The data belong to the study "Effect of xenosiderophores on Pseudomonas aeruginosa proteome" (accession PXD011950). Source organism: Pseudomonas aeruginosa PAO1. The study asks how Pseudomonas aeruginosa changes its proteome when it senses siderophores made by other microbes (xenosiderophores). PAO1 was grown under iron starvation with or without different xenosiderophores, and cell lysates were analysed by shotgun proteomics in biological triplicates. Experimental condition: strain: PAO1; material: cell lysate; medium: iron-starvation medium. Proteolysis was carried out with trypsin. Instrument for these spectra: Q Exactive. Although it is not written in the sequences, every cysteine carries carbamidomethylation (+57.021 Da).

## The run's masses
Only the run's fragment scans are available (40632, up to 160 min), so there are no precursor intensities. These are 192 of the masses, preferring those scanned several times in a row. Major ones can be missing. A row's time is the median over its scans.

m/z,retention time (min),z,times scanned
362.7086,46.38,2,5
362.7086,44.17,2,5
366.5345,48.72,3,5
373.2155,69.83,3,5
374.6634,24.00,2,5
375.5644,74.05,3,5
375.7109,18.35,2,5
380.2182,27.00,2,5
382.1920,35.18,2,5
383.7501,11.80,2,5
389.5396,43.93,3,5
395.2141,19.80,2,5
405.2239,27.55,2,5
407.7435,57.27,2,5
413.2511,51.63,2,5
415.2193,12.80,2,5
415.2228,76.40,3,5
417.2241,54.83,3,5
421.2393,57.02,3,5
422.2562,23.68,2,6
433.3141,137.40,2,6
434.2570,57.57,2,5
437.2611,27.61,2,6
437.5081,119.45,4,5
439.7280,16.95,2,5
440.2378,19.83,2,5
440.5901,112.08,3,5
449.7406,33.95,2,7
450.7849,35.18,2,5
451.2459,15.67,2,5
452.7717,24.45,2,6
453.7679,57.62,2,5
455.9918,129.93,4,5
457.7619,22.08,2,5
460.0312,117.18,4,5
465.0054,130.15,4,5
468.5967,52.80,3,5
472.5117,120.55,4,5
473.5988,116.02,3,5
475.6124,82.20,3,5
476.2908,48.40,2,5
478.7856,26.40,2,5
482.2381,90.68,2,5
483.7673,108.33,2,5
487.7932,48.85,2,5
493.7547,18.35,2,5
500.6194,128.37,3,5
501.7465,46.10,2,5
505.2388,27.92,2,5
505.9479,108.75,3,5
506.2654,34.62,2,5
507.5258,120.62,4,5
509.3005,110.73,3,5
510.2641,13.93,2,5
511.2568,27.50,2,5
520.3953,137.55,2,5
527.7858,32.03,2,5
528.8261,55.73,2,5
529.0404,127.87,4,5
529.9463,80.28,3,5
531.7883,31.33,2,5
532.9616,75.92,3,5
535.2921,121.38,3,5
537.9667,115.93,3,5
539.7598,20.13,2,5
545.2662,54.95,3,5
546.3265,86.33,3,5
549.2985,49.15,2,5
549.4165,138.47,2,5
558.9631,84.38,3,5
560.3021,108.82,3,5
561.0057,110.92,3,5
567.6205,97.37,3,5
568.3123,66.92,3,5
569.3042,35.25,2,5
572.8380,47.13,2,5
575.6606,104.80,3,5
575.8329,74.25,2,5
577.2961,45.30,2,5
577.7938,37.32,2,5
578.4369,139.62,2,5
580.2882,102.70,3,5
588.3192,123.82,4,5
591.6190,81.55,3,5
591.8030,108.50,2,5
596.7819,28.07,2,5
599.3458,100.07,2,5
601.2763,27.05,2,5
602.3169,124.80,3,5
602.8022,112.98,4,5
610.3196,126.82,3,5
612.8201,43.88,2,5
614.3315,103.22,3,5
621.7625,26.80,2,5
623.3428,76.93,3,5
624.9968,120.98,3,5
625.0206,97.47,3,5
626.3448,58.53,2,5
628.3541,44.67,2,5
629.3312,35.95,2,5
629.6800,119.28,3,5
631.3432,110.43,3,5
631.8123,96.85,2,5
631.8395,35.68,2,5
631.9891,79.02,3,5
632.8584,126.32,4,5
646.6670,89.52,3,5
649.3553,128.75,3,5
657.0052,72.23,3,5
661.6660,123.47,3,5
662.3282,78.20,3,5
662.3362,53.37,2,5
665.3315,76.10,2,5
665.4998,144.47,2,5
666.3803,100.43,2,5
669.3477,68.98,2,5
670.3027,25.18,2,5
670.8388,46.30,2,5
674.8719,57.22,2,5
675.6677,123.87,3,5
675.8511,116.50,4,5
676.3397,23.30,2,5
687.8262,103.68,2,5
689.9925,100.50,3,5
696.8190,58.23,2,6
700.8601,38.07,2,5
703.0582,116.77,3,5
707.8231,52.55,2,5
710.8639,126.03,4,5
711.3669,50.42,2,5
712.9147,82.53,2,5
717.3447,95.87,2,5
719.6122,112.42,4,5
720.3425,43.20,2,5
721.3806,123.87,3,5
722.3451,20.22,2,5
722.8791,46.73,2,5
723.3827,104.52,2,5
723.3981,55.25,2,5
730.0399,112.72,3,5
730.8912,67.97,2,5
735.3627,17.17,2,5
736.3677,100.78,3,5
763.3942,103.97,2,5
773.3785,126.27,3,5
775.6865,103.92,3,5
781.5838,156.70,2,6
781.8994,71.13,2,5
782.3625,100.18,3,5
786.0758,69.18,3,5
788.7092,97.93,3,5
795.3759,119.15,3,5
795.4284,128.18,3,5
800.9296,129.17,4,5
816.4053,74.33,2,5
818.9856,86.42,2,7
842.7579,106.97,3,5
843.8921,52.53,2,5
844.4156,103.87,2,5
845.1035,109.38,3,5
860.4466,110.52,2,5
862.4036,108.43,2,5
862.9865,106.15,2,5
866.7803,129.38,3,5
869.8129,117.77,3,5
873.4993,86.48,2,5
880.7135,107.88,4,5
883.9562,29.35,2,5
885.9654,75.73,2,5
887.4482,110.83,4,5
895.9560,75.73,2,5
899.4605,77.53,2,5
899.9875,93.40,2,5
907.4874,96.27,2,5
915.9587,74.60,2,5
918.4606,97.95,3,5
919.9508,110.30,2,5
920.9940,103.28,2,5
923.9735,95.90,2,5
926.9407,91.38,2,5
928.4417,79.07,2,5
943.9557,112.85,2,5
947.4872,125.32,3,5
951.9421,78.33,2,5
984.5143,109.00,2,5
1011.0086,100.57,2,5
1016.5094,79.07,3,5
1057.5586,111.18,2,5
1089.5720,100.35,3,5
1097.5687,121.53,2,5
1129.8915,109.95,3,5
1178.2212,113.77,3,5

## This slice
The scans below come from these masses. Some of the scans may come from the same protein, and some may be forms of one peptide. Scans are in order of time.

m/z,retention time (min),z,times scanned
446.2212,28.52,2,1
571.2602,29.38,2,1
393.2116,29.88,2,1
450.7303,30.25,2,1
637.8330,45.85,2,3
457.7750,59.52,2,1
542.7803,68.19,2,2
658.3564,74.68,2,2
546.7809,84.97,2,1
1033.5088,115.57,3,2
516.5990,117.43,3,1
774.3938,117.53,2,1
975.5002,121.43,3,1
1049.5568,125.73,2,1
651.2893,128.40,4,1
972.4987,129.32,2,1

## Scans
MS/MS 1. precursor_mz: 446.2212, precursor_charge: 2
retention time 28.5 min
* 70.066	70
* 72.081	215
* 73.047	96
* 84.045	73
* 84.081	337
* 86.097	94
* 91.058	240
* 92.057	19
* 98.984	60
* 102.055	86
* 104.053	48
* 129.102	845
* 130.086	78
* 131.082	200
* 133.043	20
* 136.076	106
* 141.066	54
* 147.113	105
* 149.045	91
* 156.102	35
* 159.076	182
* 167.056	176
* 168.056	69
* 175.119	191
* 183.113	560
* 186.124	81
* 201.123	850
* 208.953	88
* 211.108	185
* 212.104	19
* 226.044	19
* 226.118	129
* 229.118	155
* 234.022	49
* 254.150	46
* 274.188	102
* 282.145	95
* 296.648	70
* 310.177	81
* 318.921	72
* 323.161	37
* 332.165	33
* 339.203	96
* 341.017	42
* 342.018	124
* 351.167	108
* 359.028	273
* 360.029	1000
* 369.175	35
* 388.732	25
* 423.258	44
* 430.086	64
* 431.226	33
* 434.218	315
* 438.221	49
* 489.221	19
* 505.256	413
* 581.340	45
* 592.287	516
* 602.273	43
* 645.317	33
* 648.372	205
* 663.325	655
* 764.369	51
Best candidate: EVASACVR
Match probability: 0.99
Annotation: [(72.081, "imm V"), (84.045, "imm E-H2O"), (102.055, "a1+"), (133.043, "imm C(cam)"), (175.119, "y1+"), (201.123, "a2+"), (211.108, "b2-H2O+"), (229.118, "b2+"), (274.188, "y2+"), (282.145, "b3-H2O+"), (296.648, "y5++"), (323.161, "y6-H2O++"), (332.165, "y6++"), (369.175, "b4-H2O+"), (434.218, "y3+"), (505.256, "y4+"), (592.287, "y5+"), (645.317, "y6-H2O+"), (663.325, "y6+")]

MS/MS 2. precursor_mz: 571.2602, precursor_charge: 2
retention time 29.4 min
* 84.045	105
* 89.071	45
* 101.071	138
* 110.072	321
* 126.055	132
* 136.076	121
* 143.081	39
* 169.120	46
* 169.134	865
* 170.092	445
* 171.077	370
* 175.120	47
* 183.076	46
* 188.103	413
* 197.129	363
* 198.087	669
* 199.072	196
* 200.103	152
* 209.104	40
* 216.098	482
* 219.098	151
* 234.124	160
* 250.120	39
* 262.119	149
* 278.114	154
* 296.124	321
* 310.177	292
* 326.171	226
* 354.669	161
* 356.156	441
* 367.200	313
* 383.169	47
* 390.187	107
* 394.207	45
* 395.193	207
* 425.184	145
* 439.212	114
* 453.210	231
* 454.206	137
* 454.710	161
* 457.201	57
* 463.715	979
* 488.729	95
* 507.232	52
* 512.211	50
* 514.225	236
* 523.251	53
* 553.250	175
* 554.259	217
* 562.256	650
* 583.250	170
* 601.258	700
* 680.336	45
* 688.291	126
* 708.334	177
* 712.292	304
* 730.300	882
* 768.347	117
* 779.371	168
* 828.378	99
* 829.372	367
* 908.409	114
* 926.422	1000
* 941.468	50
Best candidate: QSPVESGTHAE
Match probability: 0.99
Annotation: [(84.045, "imm E-H2O"), (101.071, "a1+"), (110.072, "imm H"), (169.134, "int(PV-CO)"), (188.103, "a2+"), (197.129, "int(PV)"), (198.087, "b2-H2O+"), (199.072, "b2-NH3+"), (209.104, "int(HA)"), (216.098, "b2+"), (219.098, "y2+"), (296.124, "b3-NH3+"), (326.171, "int(PVE)"), (356.156, "y3+"), (383.169, "int(SGTH)"), (394.207, "b4-H2O+"), (395.193, "b4-NH3+"), (453.210, "b9-H2O++"), (454.710, "y9-H2O++"), (457.201, "y4+"), (463.715, "y9++"), (488.729, "b10-H2O++"), (507.232, "y10++"), (514.225, "y5+"), (523.251, "b5-H2O+"), (562.256, "prec-H2O++"), (583.250, "y6-H2O+"), (601.258, "y6+"), (712.292, "y7-H2O+"), (730.300, "y7+"), (768.347, "b8-H2O+"), (829.372, "y8+"), (908.409, "y9-H2O+"), (926.422, "y9+")]

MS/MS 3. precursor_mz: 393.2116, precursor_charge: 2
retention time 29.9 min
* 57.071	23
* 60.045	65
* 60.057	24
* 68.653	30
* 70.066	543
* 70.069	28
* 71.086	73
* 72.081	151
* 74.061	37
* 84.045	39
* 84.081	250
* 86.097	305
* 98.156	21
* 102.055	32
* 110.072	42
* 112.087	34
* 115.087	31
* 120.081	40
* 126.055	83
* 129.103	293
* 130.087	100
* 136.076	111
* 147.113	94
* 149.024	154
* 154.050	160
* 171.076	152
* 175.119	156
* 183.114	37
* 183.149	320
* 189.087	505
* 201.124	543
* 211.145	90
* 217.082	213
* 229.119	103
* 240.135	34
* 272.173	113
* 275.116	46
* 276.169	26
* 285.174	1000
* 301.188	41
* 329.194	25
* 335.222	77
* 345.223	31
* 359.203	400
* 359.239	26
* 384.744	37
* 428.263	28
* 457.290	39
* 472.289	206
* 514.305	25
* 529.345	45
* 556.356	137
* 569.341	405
Best candidate: SEPISPR
Match probability: 0.99
Annotation: [(60.045, "a1+"), (70.066, "imm P"), (84.045, "imm E-H2O"), (86.097, "imm L/I"), (102.055, "imm E"), (112.087, "imm R-NH3"), (175.119, "y1+"), (183.114, "int(IS-H2O)"), (183.149, "int(PI-CO)"), (189.087, "a2+"), (201.124, "int(IS)"), (211.145, "int(PI)"), (217.082, "b2+"), (272.173, "y2+"), (276.169, "y5-H2O++"), (285.174, "y5++"), (359.203, "y3+"), (472.289, "y4+"), (569.341, "y5+")]

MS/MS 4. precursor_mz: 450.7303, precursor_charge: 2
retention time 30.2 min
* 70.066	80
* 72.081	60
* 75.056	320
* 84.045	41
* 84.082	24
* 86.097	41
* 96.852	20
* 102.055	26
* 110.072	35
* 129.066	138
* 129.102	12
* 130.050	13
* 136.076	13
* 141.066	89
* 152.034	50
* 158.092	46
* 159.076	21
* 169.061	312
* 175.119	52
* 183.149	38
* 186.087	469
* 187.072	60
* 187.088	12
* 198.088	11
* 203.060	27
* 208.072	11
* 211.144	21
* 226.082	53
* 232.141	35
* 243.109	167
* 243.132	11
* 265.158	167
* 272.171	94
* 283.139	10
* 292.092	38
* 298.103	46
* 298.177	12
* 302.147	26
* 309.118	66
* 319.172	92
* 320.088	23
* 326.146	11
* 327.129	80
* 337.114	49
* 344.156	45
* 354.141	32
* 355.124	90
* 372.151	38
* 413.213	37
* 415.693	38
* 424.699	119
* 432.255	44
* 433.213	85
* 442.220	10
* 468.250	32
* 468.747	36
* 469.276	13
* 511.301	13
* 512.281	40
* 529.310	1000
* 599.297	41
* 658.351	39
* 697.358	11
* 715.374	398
Best candidate: GQGEPLSGR
Match probability: 0.99
Annotation: [(70.066, "imm P"), (84.045, "imm E-H2O"), (86.097, "imm L/I"), (102.055, "imm E"), (158.092, "a2+"), (159.076, "int(GE-CO)"), (169.061, "b2-NH3+"), (175.119, "y1+"), (183.149, "int(PL-CO)"), (186.087, "b2+"), (187.072, "int(GE)"), (211.144, "int(PL)"), (226.082, "b3-NH3+"), (232.141, "y2+"), (243.109, "b3+"), (265.158, "y5++"), (298.177, "int(PLS)"), (302.147, "y3-NH3+"), (319.172, "y3+"), (344.156, "a4+"), (354.141, "b4-H2O+"), (355.124, "b4-NH3+"), (372.151, "b4+"), (413.213, "y8-H2O++"), (432.255, "y4+"), (442.220, "prec-NH3++"), (511.301, "y5-H2O+"), (512.281, "y5-NH3+"), (529.310, "y5+"), (658.351, "y6+"), (697.358, "y7-H2O+"), (715.374, "y7+")]

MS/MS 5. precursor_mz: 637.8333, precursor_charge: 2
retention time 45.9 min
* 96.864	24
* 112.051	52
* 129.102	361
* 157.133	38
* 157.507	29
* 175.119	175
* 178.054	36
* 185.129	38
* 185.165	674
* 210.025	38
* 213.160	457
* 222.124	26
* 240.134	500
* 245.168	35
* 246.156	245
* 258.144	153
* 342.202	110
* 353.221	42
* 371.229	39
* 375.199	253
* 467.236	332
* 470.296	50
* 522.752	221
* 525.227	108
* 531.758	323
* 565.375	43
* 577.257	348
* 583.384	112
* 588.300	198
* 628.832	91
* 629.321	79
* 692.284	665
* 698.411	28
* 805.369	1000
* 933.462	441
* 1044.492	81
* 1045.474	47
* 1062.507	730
Best candidate: VIEKLDSDEAR
Match probability: 0.99
Annotation: [(175.119, "y1+"), (185.165, "a2+"), (213.160, "b2+"), (240.134, "int(EK-H2O)"), (246.156, "y2+"), (258.144, "int(EK)"), (342.202, "b3+"), (353.221, "int(IEK-H2O)"), (371.229, "int(IEK)"), (375.199, "y3+"), (467.236, "y8++"), (470.296, "b4+"), (522.752, "y9-H2O++"), (531.758, "y9++"), (565.375, "b5-H2O+"), (577.257, "y5+"), (583.384, "b5+"), (588.300, "y10++"), (628.832, "prec-H2O++"), (629.321, "prec-NH3++"), (692.284, "y6+"), (698.411, "b6+"), (805.369, "y7+"), (933.462, "y8+"), (1044.492, "y9-H2O+"), (1045.474, "y9-NH3+"), (1062.507, "y9+")]

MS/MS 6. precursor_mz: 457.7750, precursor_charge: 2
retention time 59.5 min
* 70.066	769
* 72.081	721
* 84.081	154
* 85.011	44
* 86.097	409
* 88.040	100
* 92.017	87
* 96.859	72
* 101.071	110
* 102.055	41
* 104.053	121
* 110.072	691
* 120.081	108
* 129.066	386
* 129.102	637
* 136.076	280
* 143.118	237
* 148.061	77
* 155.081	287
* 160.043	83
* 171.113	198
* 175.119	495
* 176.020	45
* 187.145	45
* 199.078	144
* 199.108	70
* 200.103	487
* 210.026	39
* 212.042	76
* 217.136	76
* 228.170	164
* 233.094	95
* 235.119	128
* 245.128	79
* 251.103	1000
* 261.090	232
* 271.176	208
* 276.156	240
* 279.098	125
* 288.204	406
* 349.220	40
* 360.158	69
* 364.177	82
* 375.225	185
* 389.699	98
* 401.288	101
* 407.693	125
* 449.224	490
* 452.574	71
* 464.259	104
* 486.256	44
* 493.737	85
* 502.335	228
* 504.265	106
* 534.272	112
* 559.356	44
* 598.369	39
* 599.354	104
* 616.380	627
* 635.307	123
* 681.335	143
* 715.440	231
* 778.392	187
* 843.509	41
Best candidate: AGAVNTLIR
Match probability: 0.99
Annotation: [(72.081, "imm V"), (86.097, "imm L/I"), (101.071, "a2+"), (129.066, "b2+"), (175.119, "y1+"), (200.103, "b3+"), (271.176, "y2-NH3+"), (288.204, "y2+"), (349.220, "y6-H2O++"), (401.288, "y3+"), (502.335, "y4+"), (598.369, "y5-H2O+"), (599.354, "y5-NH3+"), (616.380, "y5+"), (715.440, "y6+"), (843.509, "y8+")]

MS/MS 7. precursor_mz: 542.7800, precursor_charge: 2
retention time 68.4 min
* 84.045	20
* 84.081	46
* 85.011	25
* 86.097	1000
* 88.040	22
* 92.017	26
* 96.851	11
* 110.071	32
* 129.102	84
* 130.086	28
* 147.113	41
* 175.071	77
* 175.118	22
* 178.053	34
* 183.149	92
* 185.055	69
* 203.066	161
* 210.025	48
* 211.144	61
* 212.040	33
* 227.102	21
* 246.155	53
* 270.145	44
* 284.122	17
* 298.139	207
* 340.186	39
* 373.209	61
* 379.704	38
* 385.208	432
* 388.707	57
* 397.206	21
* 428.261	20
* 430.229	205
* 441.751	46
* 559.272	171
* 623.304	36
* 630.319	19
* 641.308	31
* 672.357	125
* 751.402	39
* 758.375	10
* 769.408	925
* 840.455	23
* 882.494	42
Best candidate: DSLPLEGPEK
Match probability: 0.99
Annotation: [(84.045, "imm E-H2O"), (84.081, "imm K-NH3"), (86.097, "imm L/I"), (88.040, "a1+"), (129.102, "y1-H2O+"), (130.086, "y1-NH3+"), (147.113, "y1+"), (175.071, "a2+"), (183.149, "int(LP-CO)"), (185.055, "b2-H2O+"), (203.066, "b2+"), (211.144, "int(LP)"), (227.102, "int(PE)"), (284.122, "int(EGP)"), (298.139, "b3-H2O+"), (340.186, "int(PLE)"), (373.209, "y3+"), (385.208, "y7++"), (397.206, "int(PLEG)"), (430.229, "y4+"), (441.751, "y8++"), (559.272, "y5+"), (623.304, "int(PLEGPE)"), (672.357, "y6+"), (751.402, "y7-H2O+"), (769.408, "y7+"), (882.494, "y8+")]

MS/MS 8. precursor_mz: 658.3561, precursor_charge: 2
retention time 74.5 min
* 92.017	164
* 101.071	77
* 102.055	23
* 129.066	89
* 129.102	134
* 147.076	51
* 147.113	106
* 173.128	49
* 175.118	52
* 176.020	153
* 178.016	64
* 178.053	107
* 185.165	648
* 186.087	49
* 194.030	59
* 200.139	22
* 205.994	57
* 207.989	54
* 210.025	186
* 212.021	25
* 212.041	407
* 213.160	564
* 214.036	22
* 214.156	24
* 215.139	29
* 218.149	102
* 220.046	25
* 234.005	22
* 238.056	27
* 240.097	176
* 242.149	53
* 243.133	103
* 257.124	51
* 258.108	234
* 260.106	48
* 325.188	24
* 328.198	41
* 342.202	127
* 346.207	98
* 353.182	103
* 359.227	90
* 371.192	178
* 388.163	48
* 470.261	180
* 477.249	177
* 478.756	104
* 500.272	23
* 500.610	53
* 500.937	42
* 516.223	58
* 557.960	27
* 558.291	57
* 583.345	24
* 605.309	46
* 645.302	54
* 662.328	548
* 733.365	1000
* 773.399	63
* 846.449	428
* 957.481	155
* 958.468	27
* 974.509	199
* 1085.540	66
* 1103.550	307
Best candidate: VLEQIAGQMQAK
Match probability: 0.99
Annotation: [(101.071, "imm Q"), (102.055, "imm E"), (129.066, "int(AG)"), (129.102, "y1-H2O+"), (147.113, "y1+"), (185.165, "a2+"), (186.087, "int(GQ)"), (200.139, "y2-H2O+"), (213.160, "b2+"), (214.156, "int(QI-CO)"), (215.139, "int(LE-CO)"), (218.149, "y2+"), (240.097, "int(EQ-H2O)"), (242.149, "int(QI)"), (243.133, "int(LE)"), (257.124, "int(AGQ)"), (258.108, "int(EQ)"), (260.106, "int(QM)"), (328.198, "y3-H2O+"), (342.202, "b3+"), (346.207, "y3+"), (353.182, "int(LEQ-H2O)"), (371.192, "int(LEQ)"), (388.163, "int(QMQ)"), (470.261, "b4+"), (477.249, "y4+"), (583.345, "b5+"), (605.309, "y5+"), (645.302, "y6-NH3+"), (662.328, "y6+"), (733.365, "y7+"), (846.449, "y8+"), (957.481, "y9-NH3+"), (974.509, "y9+"), (1085.540, "y10-H2O+"), (1103.550, "y10+")]

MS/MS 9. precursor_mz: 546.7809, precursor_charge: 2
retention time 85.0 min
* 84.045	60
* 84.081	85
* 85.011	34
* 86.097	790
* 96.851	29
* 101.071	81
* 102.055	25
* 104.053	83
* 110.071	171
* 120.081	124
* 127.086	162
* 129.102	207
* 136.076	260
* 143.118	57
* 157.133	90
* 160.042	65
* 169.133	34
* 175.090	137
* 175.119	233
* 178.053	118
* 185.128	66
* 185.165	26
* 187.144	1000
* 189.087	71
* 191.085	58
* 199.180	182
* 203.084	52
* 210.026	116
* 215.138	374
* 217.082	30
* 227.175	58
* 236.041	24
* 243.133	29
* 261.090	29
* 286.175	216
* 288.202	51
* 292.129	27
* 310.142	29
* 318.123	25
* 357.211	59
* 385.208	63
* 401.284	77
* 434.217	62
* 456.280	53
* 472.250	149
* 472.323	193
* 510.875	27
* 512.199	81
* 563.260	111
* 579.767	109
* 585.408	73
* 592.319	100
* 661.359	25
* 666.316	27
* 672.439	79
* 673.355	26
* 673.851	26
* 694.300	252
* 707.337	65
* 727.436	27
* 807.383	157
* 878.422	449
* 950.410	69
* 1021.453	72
Best candidate: TIALMEVCR
Match probability: 0.99
Annotation: [(84.045, "imm E-H2O"), (86.097, "imm L/I"), (102.055, "imm E"), (104.053, "imm M"), (157.133, "int(IA-CO)"), (175.119, "y1+"), (185.128, "int(IA)"), (187.144, "a2+"), (215.138, "b2+"), (261.090, "int(ME)"), (286.175, "b3+"), (318.123, "y2-NH3+"), (434.217, "y3+"), (563.260, "y4+"), (694.300, "y5+"), (807.383, "y6+"), (878.422, "y7+")]

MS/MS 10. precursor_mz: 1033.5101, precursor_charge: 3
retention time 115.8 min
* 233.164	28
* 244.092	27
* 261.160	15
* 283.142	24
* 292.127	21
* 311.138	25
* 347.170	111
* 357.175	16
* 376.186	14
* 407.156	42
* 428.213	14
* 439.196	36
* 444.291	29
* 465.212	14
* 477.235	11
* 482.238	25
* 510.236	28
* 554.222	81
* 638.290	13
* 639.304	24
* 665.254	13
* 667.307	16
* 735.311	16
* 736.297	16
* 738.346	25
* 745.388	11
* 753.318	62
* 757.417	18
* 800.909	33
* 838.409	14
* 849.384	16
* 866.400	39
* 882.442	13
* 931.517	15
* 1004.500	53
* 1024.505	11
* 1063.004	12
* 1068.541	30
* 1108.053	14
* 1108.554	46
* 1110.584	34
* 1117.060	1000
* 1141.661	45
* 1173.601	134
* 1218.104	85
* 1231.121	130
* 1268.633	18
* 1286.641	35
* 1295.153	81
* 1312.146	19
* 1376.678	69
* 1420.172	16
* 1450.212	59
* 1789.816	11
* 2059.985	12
Best candidate: AQFYQDIPAGPFYGYNRPGAQPSEGIVR
Match probability: 0.90
Annotation: [(244.092, "int(QD)"), (283.142, "int(FY-CO)"), (292.127, "int(YQ)"), (311.138, "int(FY)"), (347.170, "b3+"), (357.175, "int(QDI)"), (407.156, "int(YQD)"), (439.196, "int(QFY)"), (444.291, "y4+"), (465.212, "int(GPFY)"), (482.238, "a4+"), (510.236, "b4+"), (554.222, "int(FYQD)"), (638.290, "b5+"), (735.311, "b6-H2O+"), (736.297, "b6-NH3+"), (753.318, "b6+"), (757.417, "y7+"), (800.909, "y15++"), (838.409, "a7+"), (849.384, "b7-NH3+"), (866.400, "b7+"), (882.442, "y16++"), (1004.500, "y18++"), (1024.505, "y19-NH3++"), (1063.004, "b19-H2O++"), (1068.541, "y20++"), (1108.053, "y21-H2O++"), (1108.554, "y21-NH3++"), (1110.584, "y11+"), (1117.060, "y21++"), (1173.601, "y22++"), (1231.121, "y23++"), (1286.641, "y24-NH3++"), (1295.153, "y24++"), (1376.678, "y25++"), (1450.212, "y26++")]

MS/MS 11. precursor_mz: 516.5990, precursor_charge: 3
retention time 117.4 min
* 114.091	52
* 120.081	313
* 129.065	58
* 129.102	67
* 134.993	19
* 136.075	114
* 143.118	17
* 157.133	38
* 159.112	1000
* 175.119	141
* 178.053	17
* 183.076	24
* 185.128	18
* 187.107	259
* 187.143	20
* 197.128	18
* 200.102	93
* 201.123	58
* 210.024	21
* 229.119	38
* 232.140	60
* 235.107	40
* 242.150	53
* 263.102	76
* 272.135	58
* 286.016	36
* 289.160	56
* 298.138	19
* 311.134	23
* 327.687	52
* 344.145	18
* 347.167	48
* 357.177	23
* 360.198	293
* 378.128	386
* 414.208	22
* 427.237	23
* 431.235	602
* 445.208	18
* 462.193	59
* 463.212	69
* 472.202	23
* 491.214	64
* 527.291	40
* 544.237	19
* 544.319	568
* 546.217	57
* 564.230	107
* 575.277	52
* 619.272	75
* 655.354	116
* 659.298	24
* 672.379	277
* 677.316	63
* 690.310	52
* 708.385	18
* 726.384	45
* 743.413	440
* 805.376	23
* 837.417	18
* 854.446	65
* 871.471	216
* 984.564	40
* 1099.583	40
Best candidate: SVFDDLQAQLAANR
Match probability: 0.99
Annotation: [(120.081, "imm F"), (157.133, "int(LA-CO)"), (159.112, "a2+"), (175.119, "y1+"), (185.128, "int(LA)"), (187.107, "b2+"), (200.102, "int(QA)"), (201.123, "int(DL-CO)"), (229.119, "int(DL)"), (235.107, "int(FD-CO)"), (242.150, "int(LQ)"), (263.102, "int(FD)"), (272.135, "y2-NH3+"), (289.160, "y2+"), (344.145, "int(DDL)"), (357.177, "int(DLQ)"), (360.198, "y3+"), (378.128, "int(FDD)"), (414.208, "y4-NH3+"), (431.235, "y4+"), (472.202, "int(DDLQ)"), (491.214, "int(FDDL)"), (527.291, "y5-NH3+"), (544.319, "y5+"), (546.217, "b5-H2O+"), (564.230, "b5+"), (655.354, "y6-NH3+"), (659.298, "b6-H2O+"), (672.379, "y6+"), (677.316, "b6+"), (726.384, "y7-NH3+"), (743.413, "y7+"), (805.376, "b7+"), (854.446, "y8-NH3+"), (871.471, "y8+"), (984.564, "y9+"), (1099.583, "y10+")]

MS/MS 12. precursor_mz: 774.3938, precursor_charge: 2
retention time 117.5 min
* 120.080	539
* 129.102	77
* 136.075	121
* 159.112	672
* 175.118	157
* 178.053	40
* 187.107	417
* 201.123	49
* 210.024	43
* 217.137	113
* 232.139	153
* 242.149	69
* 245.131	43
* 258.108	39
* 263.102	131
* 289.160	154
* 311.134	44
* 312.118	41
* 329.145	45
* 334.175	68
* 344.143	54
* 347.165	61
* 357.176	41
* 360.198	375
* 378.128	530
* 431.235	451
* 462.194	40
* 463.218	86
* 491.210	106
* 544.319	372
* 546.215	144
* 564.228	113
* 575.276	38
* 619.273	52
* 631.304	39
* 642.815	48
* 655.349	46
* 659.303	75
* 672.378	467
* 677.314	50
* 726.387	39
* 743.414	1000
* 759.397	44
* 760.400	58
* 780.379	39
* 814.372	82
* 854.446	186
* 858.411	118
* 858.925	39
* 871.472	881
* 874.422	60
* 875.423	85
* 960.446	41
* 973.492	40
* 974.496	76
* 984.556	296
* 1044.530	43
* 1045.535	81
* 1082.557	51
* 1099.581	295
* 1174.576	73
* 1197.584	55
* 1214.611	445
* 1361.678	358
Same neutral mass as scan 11, in a different charge state and at about the same time. Recurring here: scan 11's y3+, y4+, y5+, y6+, y7+, y8+, y9+ and y10+.
Best candidate: SVFDDLQAQLAANR
Match probability: 0.99
Annotation: [(120.080, "imm F"), (159.112, "a2+"), (175.118, "y1+"), (187.107, "b2+"), (242.149, "int(LQ)"), (263.102, "int(FD)"), (289.160, "y2+"), (334.175, "b3+"), (344.143, "int(DDL)"), (357.176, "int(DLQ)"), (360.198, "y3+"), (378.128, "int(FDD)"), (431.235, "y4+"), (491.210, "int(FDDL)"), (544.319, "y5+"), (546.215, "b5-H2O+"), (564.228, "b5+"), (655.349, "y6-NH3+"), (659.303, "b6-H2O+"), (672.378, "y6+"), (677.314, "b6+"), (726.387, "y7-NH3+"), (743.414, "y7+"), (854.446, "y8-NH3+"), (871.472, "y8+"), (984.556, "y9+"), (1082.557, "y10-NH3+"), (1099.581, "y10+"), (1197.584, "y11-NH3+"), (1214.611, "y11+"), (1361.678, "y12+")]

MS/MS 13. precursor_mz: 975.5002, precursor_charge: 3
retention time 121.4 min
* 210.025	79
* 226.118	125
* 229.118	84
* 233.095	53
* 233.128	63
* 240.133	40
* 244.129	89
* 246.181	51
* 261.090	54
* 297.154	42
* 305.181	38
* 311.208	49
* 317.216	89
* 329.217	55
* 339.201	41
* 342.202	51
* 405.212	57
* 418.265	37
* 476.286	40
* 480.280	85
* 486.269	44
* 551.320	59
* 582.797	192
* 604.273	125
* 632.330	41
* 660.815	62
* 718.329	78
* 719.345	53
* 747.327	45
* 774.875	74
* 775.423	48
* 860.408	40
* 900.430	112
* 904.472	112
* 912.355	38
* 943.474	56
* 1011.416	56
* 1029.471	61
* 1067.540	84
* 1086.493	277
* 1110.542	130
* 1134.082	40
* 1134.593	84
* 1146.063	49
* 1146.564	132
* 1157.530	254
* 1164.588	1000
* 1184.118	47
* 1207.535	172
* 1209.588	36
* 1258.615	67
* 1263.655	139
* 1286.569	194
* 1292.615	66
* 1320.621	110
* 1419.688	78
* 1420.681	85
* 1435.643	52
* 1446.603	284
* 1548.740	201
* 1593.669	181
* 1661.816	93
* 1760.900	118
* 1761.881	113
Best candidate: IDIPVLVMHGDDDQIVPYENSGVLSAK
Match probability: 0.90
Annotation: [(226.118, "int(SGV-H2O)"), (229.118, "b2+"), (244.129, "int(SGV)"), (305.181, "y3+"), (342.202, "b3+"), (418.265, "y4+"), (582.797, "y11++"), (632.330, "y12++"), (774.875, "b14++"), (775.423, "y8+"), (904.472, "y9+"), (1067.540, "y10+"), (1164.588, "y11+"), (1263.655, "y12+"), (1420.681, "b13+"), (1548.740, "b14+"), (1661.816, "b15+"), (1760.900, "b16+")]

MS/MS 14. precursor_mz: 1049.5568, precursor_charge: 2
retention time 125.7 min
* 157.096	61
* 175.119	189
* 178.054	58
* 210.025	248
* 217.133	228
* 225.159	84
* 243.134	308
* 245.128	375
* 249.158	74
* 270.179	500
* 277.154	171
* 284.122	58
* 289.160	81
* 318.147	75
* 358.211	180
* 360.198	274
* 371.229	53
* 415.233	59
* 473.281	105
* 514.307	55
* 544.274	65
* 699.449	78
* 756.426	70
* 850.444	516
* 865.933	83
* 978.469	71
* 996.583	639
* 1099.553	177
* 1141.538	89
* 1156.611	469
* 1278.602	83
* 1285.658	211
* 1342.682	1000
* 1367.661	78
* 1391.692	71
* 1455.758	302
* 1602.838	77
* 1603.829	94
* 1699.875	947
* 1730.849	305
Best candidate: GVLEPFLGECPAELLIANR
Match probability: 0.99
Annotation: [(157.096, "b2+"), (175.119, "y1+"), (217.133, "int(PF-CO)"), (243.134, "int(LE)"), (245.128, "int(PF)"), (270.179, "b3+"), (289.160, "y2+"), (358.211, "int(PFL)"), (360.198, "y3+"), (415.233, "int(PFLG)"), (473.281, "y4+"), (544.274, "int(PFLGE)"), (699.449, "y6+"), (756.426, "b7+"), (850.444, "y15++"), (996.583, "y9+"), (1156.611, "y10+"), (1285.658, "y11+"), (1342.682, "y12+"), (1455.758, "y13+"), (1602.838, "y14+"), (1603.829, "y14+ isotope"), (1699.875, "y15+")]

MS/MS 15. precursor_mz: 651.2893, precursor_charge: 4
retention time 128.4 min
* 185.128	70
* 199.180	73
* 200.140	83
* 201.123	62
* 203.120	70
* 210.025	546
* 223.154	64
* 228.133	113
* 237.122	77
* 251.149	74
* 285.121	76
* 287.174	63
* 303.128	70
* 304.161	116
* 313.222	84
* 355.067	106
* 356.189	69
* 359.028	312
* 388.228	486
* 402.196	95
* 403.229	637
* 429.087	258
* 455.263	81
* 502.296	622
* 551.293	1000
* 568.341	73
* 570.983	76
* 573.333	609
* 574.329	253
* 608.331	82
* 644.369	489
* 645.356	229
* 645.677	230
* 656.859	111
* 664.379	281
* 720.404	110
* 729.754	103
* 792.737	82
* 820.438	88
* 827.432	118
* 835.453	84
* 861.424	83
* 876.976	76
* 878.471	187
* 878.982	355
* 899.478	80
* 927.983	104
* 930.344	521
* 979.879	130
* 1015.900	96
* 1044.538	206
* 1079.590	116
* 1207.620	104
Best candidate: SSQVWDGHDMDHYADDVAAVVER
Match probability: 0.90
Annotation: [(285.121, "b3-H2O+"), (287.174, "y5++"), (303.128, "b3+"), (304.161, "y2+"), (402.196, "b4+"), (403.229, "y3+"), (502.296, "y4+"), (573.333, "y5+"), (644.369, "y6+"), (930.344, "b16++"), (979.879, "b17++")]

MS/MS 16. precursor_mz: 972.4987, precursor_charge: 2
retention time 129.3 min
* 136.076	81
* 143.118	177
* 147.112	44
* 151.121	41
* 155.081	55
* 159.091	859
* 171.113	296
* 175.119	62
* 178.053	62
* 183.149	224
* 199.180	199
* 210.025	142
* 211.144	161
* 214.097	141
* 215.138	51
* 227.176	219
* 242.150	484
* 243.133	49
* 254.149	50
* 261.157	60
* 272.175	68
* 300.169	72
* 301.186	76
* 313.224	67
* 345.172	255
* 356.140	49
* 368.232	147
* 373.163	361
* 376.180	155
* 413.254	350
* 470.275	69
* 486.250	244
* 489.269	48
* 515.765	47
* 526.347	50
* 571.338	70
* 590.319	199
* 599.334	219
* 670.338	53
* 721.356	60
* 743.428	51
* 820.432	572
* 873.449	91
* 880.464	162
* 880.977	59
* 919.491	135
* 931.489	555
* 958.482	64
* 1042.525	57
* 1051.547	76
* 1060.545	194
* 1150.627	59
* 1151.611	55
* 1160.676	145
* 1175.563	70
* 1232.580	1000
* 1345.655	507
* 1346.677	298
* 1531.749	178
Best candidate: LIWWLGDEPLMTIDGGK
Match probability: 0.99
Annotation: [(143.118, "int(LG-CO)"), (147.112, "y1+"), (159.091, "imm W"), (171.113, "int(LG)"), (183.149, "int(PL-CO)"), (199.180, "a2+"), (211.144, "int(PL)"), (215.138, "int(TI)"), (227.176, "b2+"), (261.157, "y3+"), (272.175, "int(IW-CO)"), (300.169, "int(IW)"), (345.172, "int(WW-CO)"), (373.163, "int(WW)"), (376.180, "y4+"), (413.254, "b3+"), (486.250, "int(IWW)"), (489.269, "y5+"), (571.338, "a4+"), (590.319, "y6+"), (599.334, "b4+"), (721.356, "y7+"), (931.489, "y9+"), (1042.525, "y10-H2O+"), (1060.545, "y10+"), (1175.563, "y11+"), (1232.580, "y12+"), (1345.655, "y13+"), (1531.749, "y14+")]

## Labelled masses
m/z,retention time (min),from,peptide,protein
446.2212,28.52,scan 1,EVASACVR,parC
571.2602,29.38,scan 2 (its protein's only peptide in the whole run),QSPVESGTHAE,Thioesterase domain-containing protein (Q9HTM6) (rests on one peptide)
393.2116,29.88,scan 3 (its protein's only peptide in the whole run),SEPISPR,Class I SAM-dependent methyltransferase (Q9I4T4) (rests on one peptide)
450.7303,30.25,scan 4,GQGEPLSGR,parC
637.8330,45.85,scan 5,VIEKLDSDEAR,prfC
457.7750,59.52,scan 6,AGAVNTLIR,aroE
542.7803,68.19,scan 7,DSLPLEGPEK,Inactive transglutaminase fused to 7 transmembrane helices (Q9I2X2)
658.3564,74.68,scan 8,VLEQIAGQMQAK,parC
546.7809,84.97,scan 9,TIALMEVCR,prfC
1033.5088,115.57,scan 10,AQFYQDIPAGPFYGYNRPGAQPSEGIVR,cpo
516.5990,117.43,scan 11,SVFDDLQAQLAANR,cpo
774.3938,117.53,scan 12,SVFDDLQAQLAANR,cpo
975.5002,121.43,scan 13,IDIPVLVMHGDDDQIVPYENSGVLSAK,cpo
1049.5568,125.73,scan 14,GVLEPFLGECPAELLIANR,aroE
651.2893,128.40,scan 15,SSQVWDGHDMDHYADDVAAVVER,cpo
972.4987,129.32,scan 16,LIWWLGDEPLMTIDGGK,Inactive transglutaminase fused to 7 transmembrane helices (Q9I2X2)

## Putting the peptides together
- Scans 1, 4 and 8: 3 peptides of DNA topoisomerase 4 subunit A (parC, Q9HUK1). These scans cover residues 194-201, 273-284 and 572-580 of its 754 residues.
- Scans 5 and 9: 2 peptides of Peptide chain release factor 3 (prfC, Q9HXB0). These scans cover residues 121-129 and 204-214 of its 527 residues.
- Scans 6 and 14: 2 peptides of Shikimate dehydrogenase (NADP(+)) (aroE, P43904). These scans cover residues 81-89 and 133-151 of its 274 residues.
- Scans 7 and 16: 2 peptides of Inactive transglutaminase fused to 7 transmembrane helices (PA1767, Q9I2X2). These scans cover residues 134-143 and 252-268 of its 508 residues.
- Scans 10, 11, 12, 13 and 15: 4 peptides of Chloroperoxidase (cpo, Q9I0C5). These scans cover residues 63-85, 141-182 and 215-241 of its 276 residues.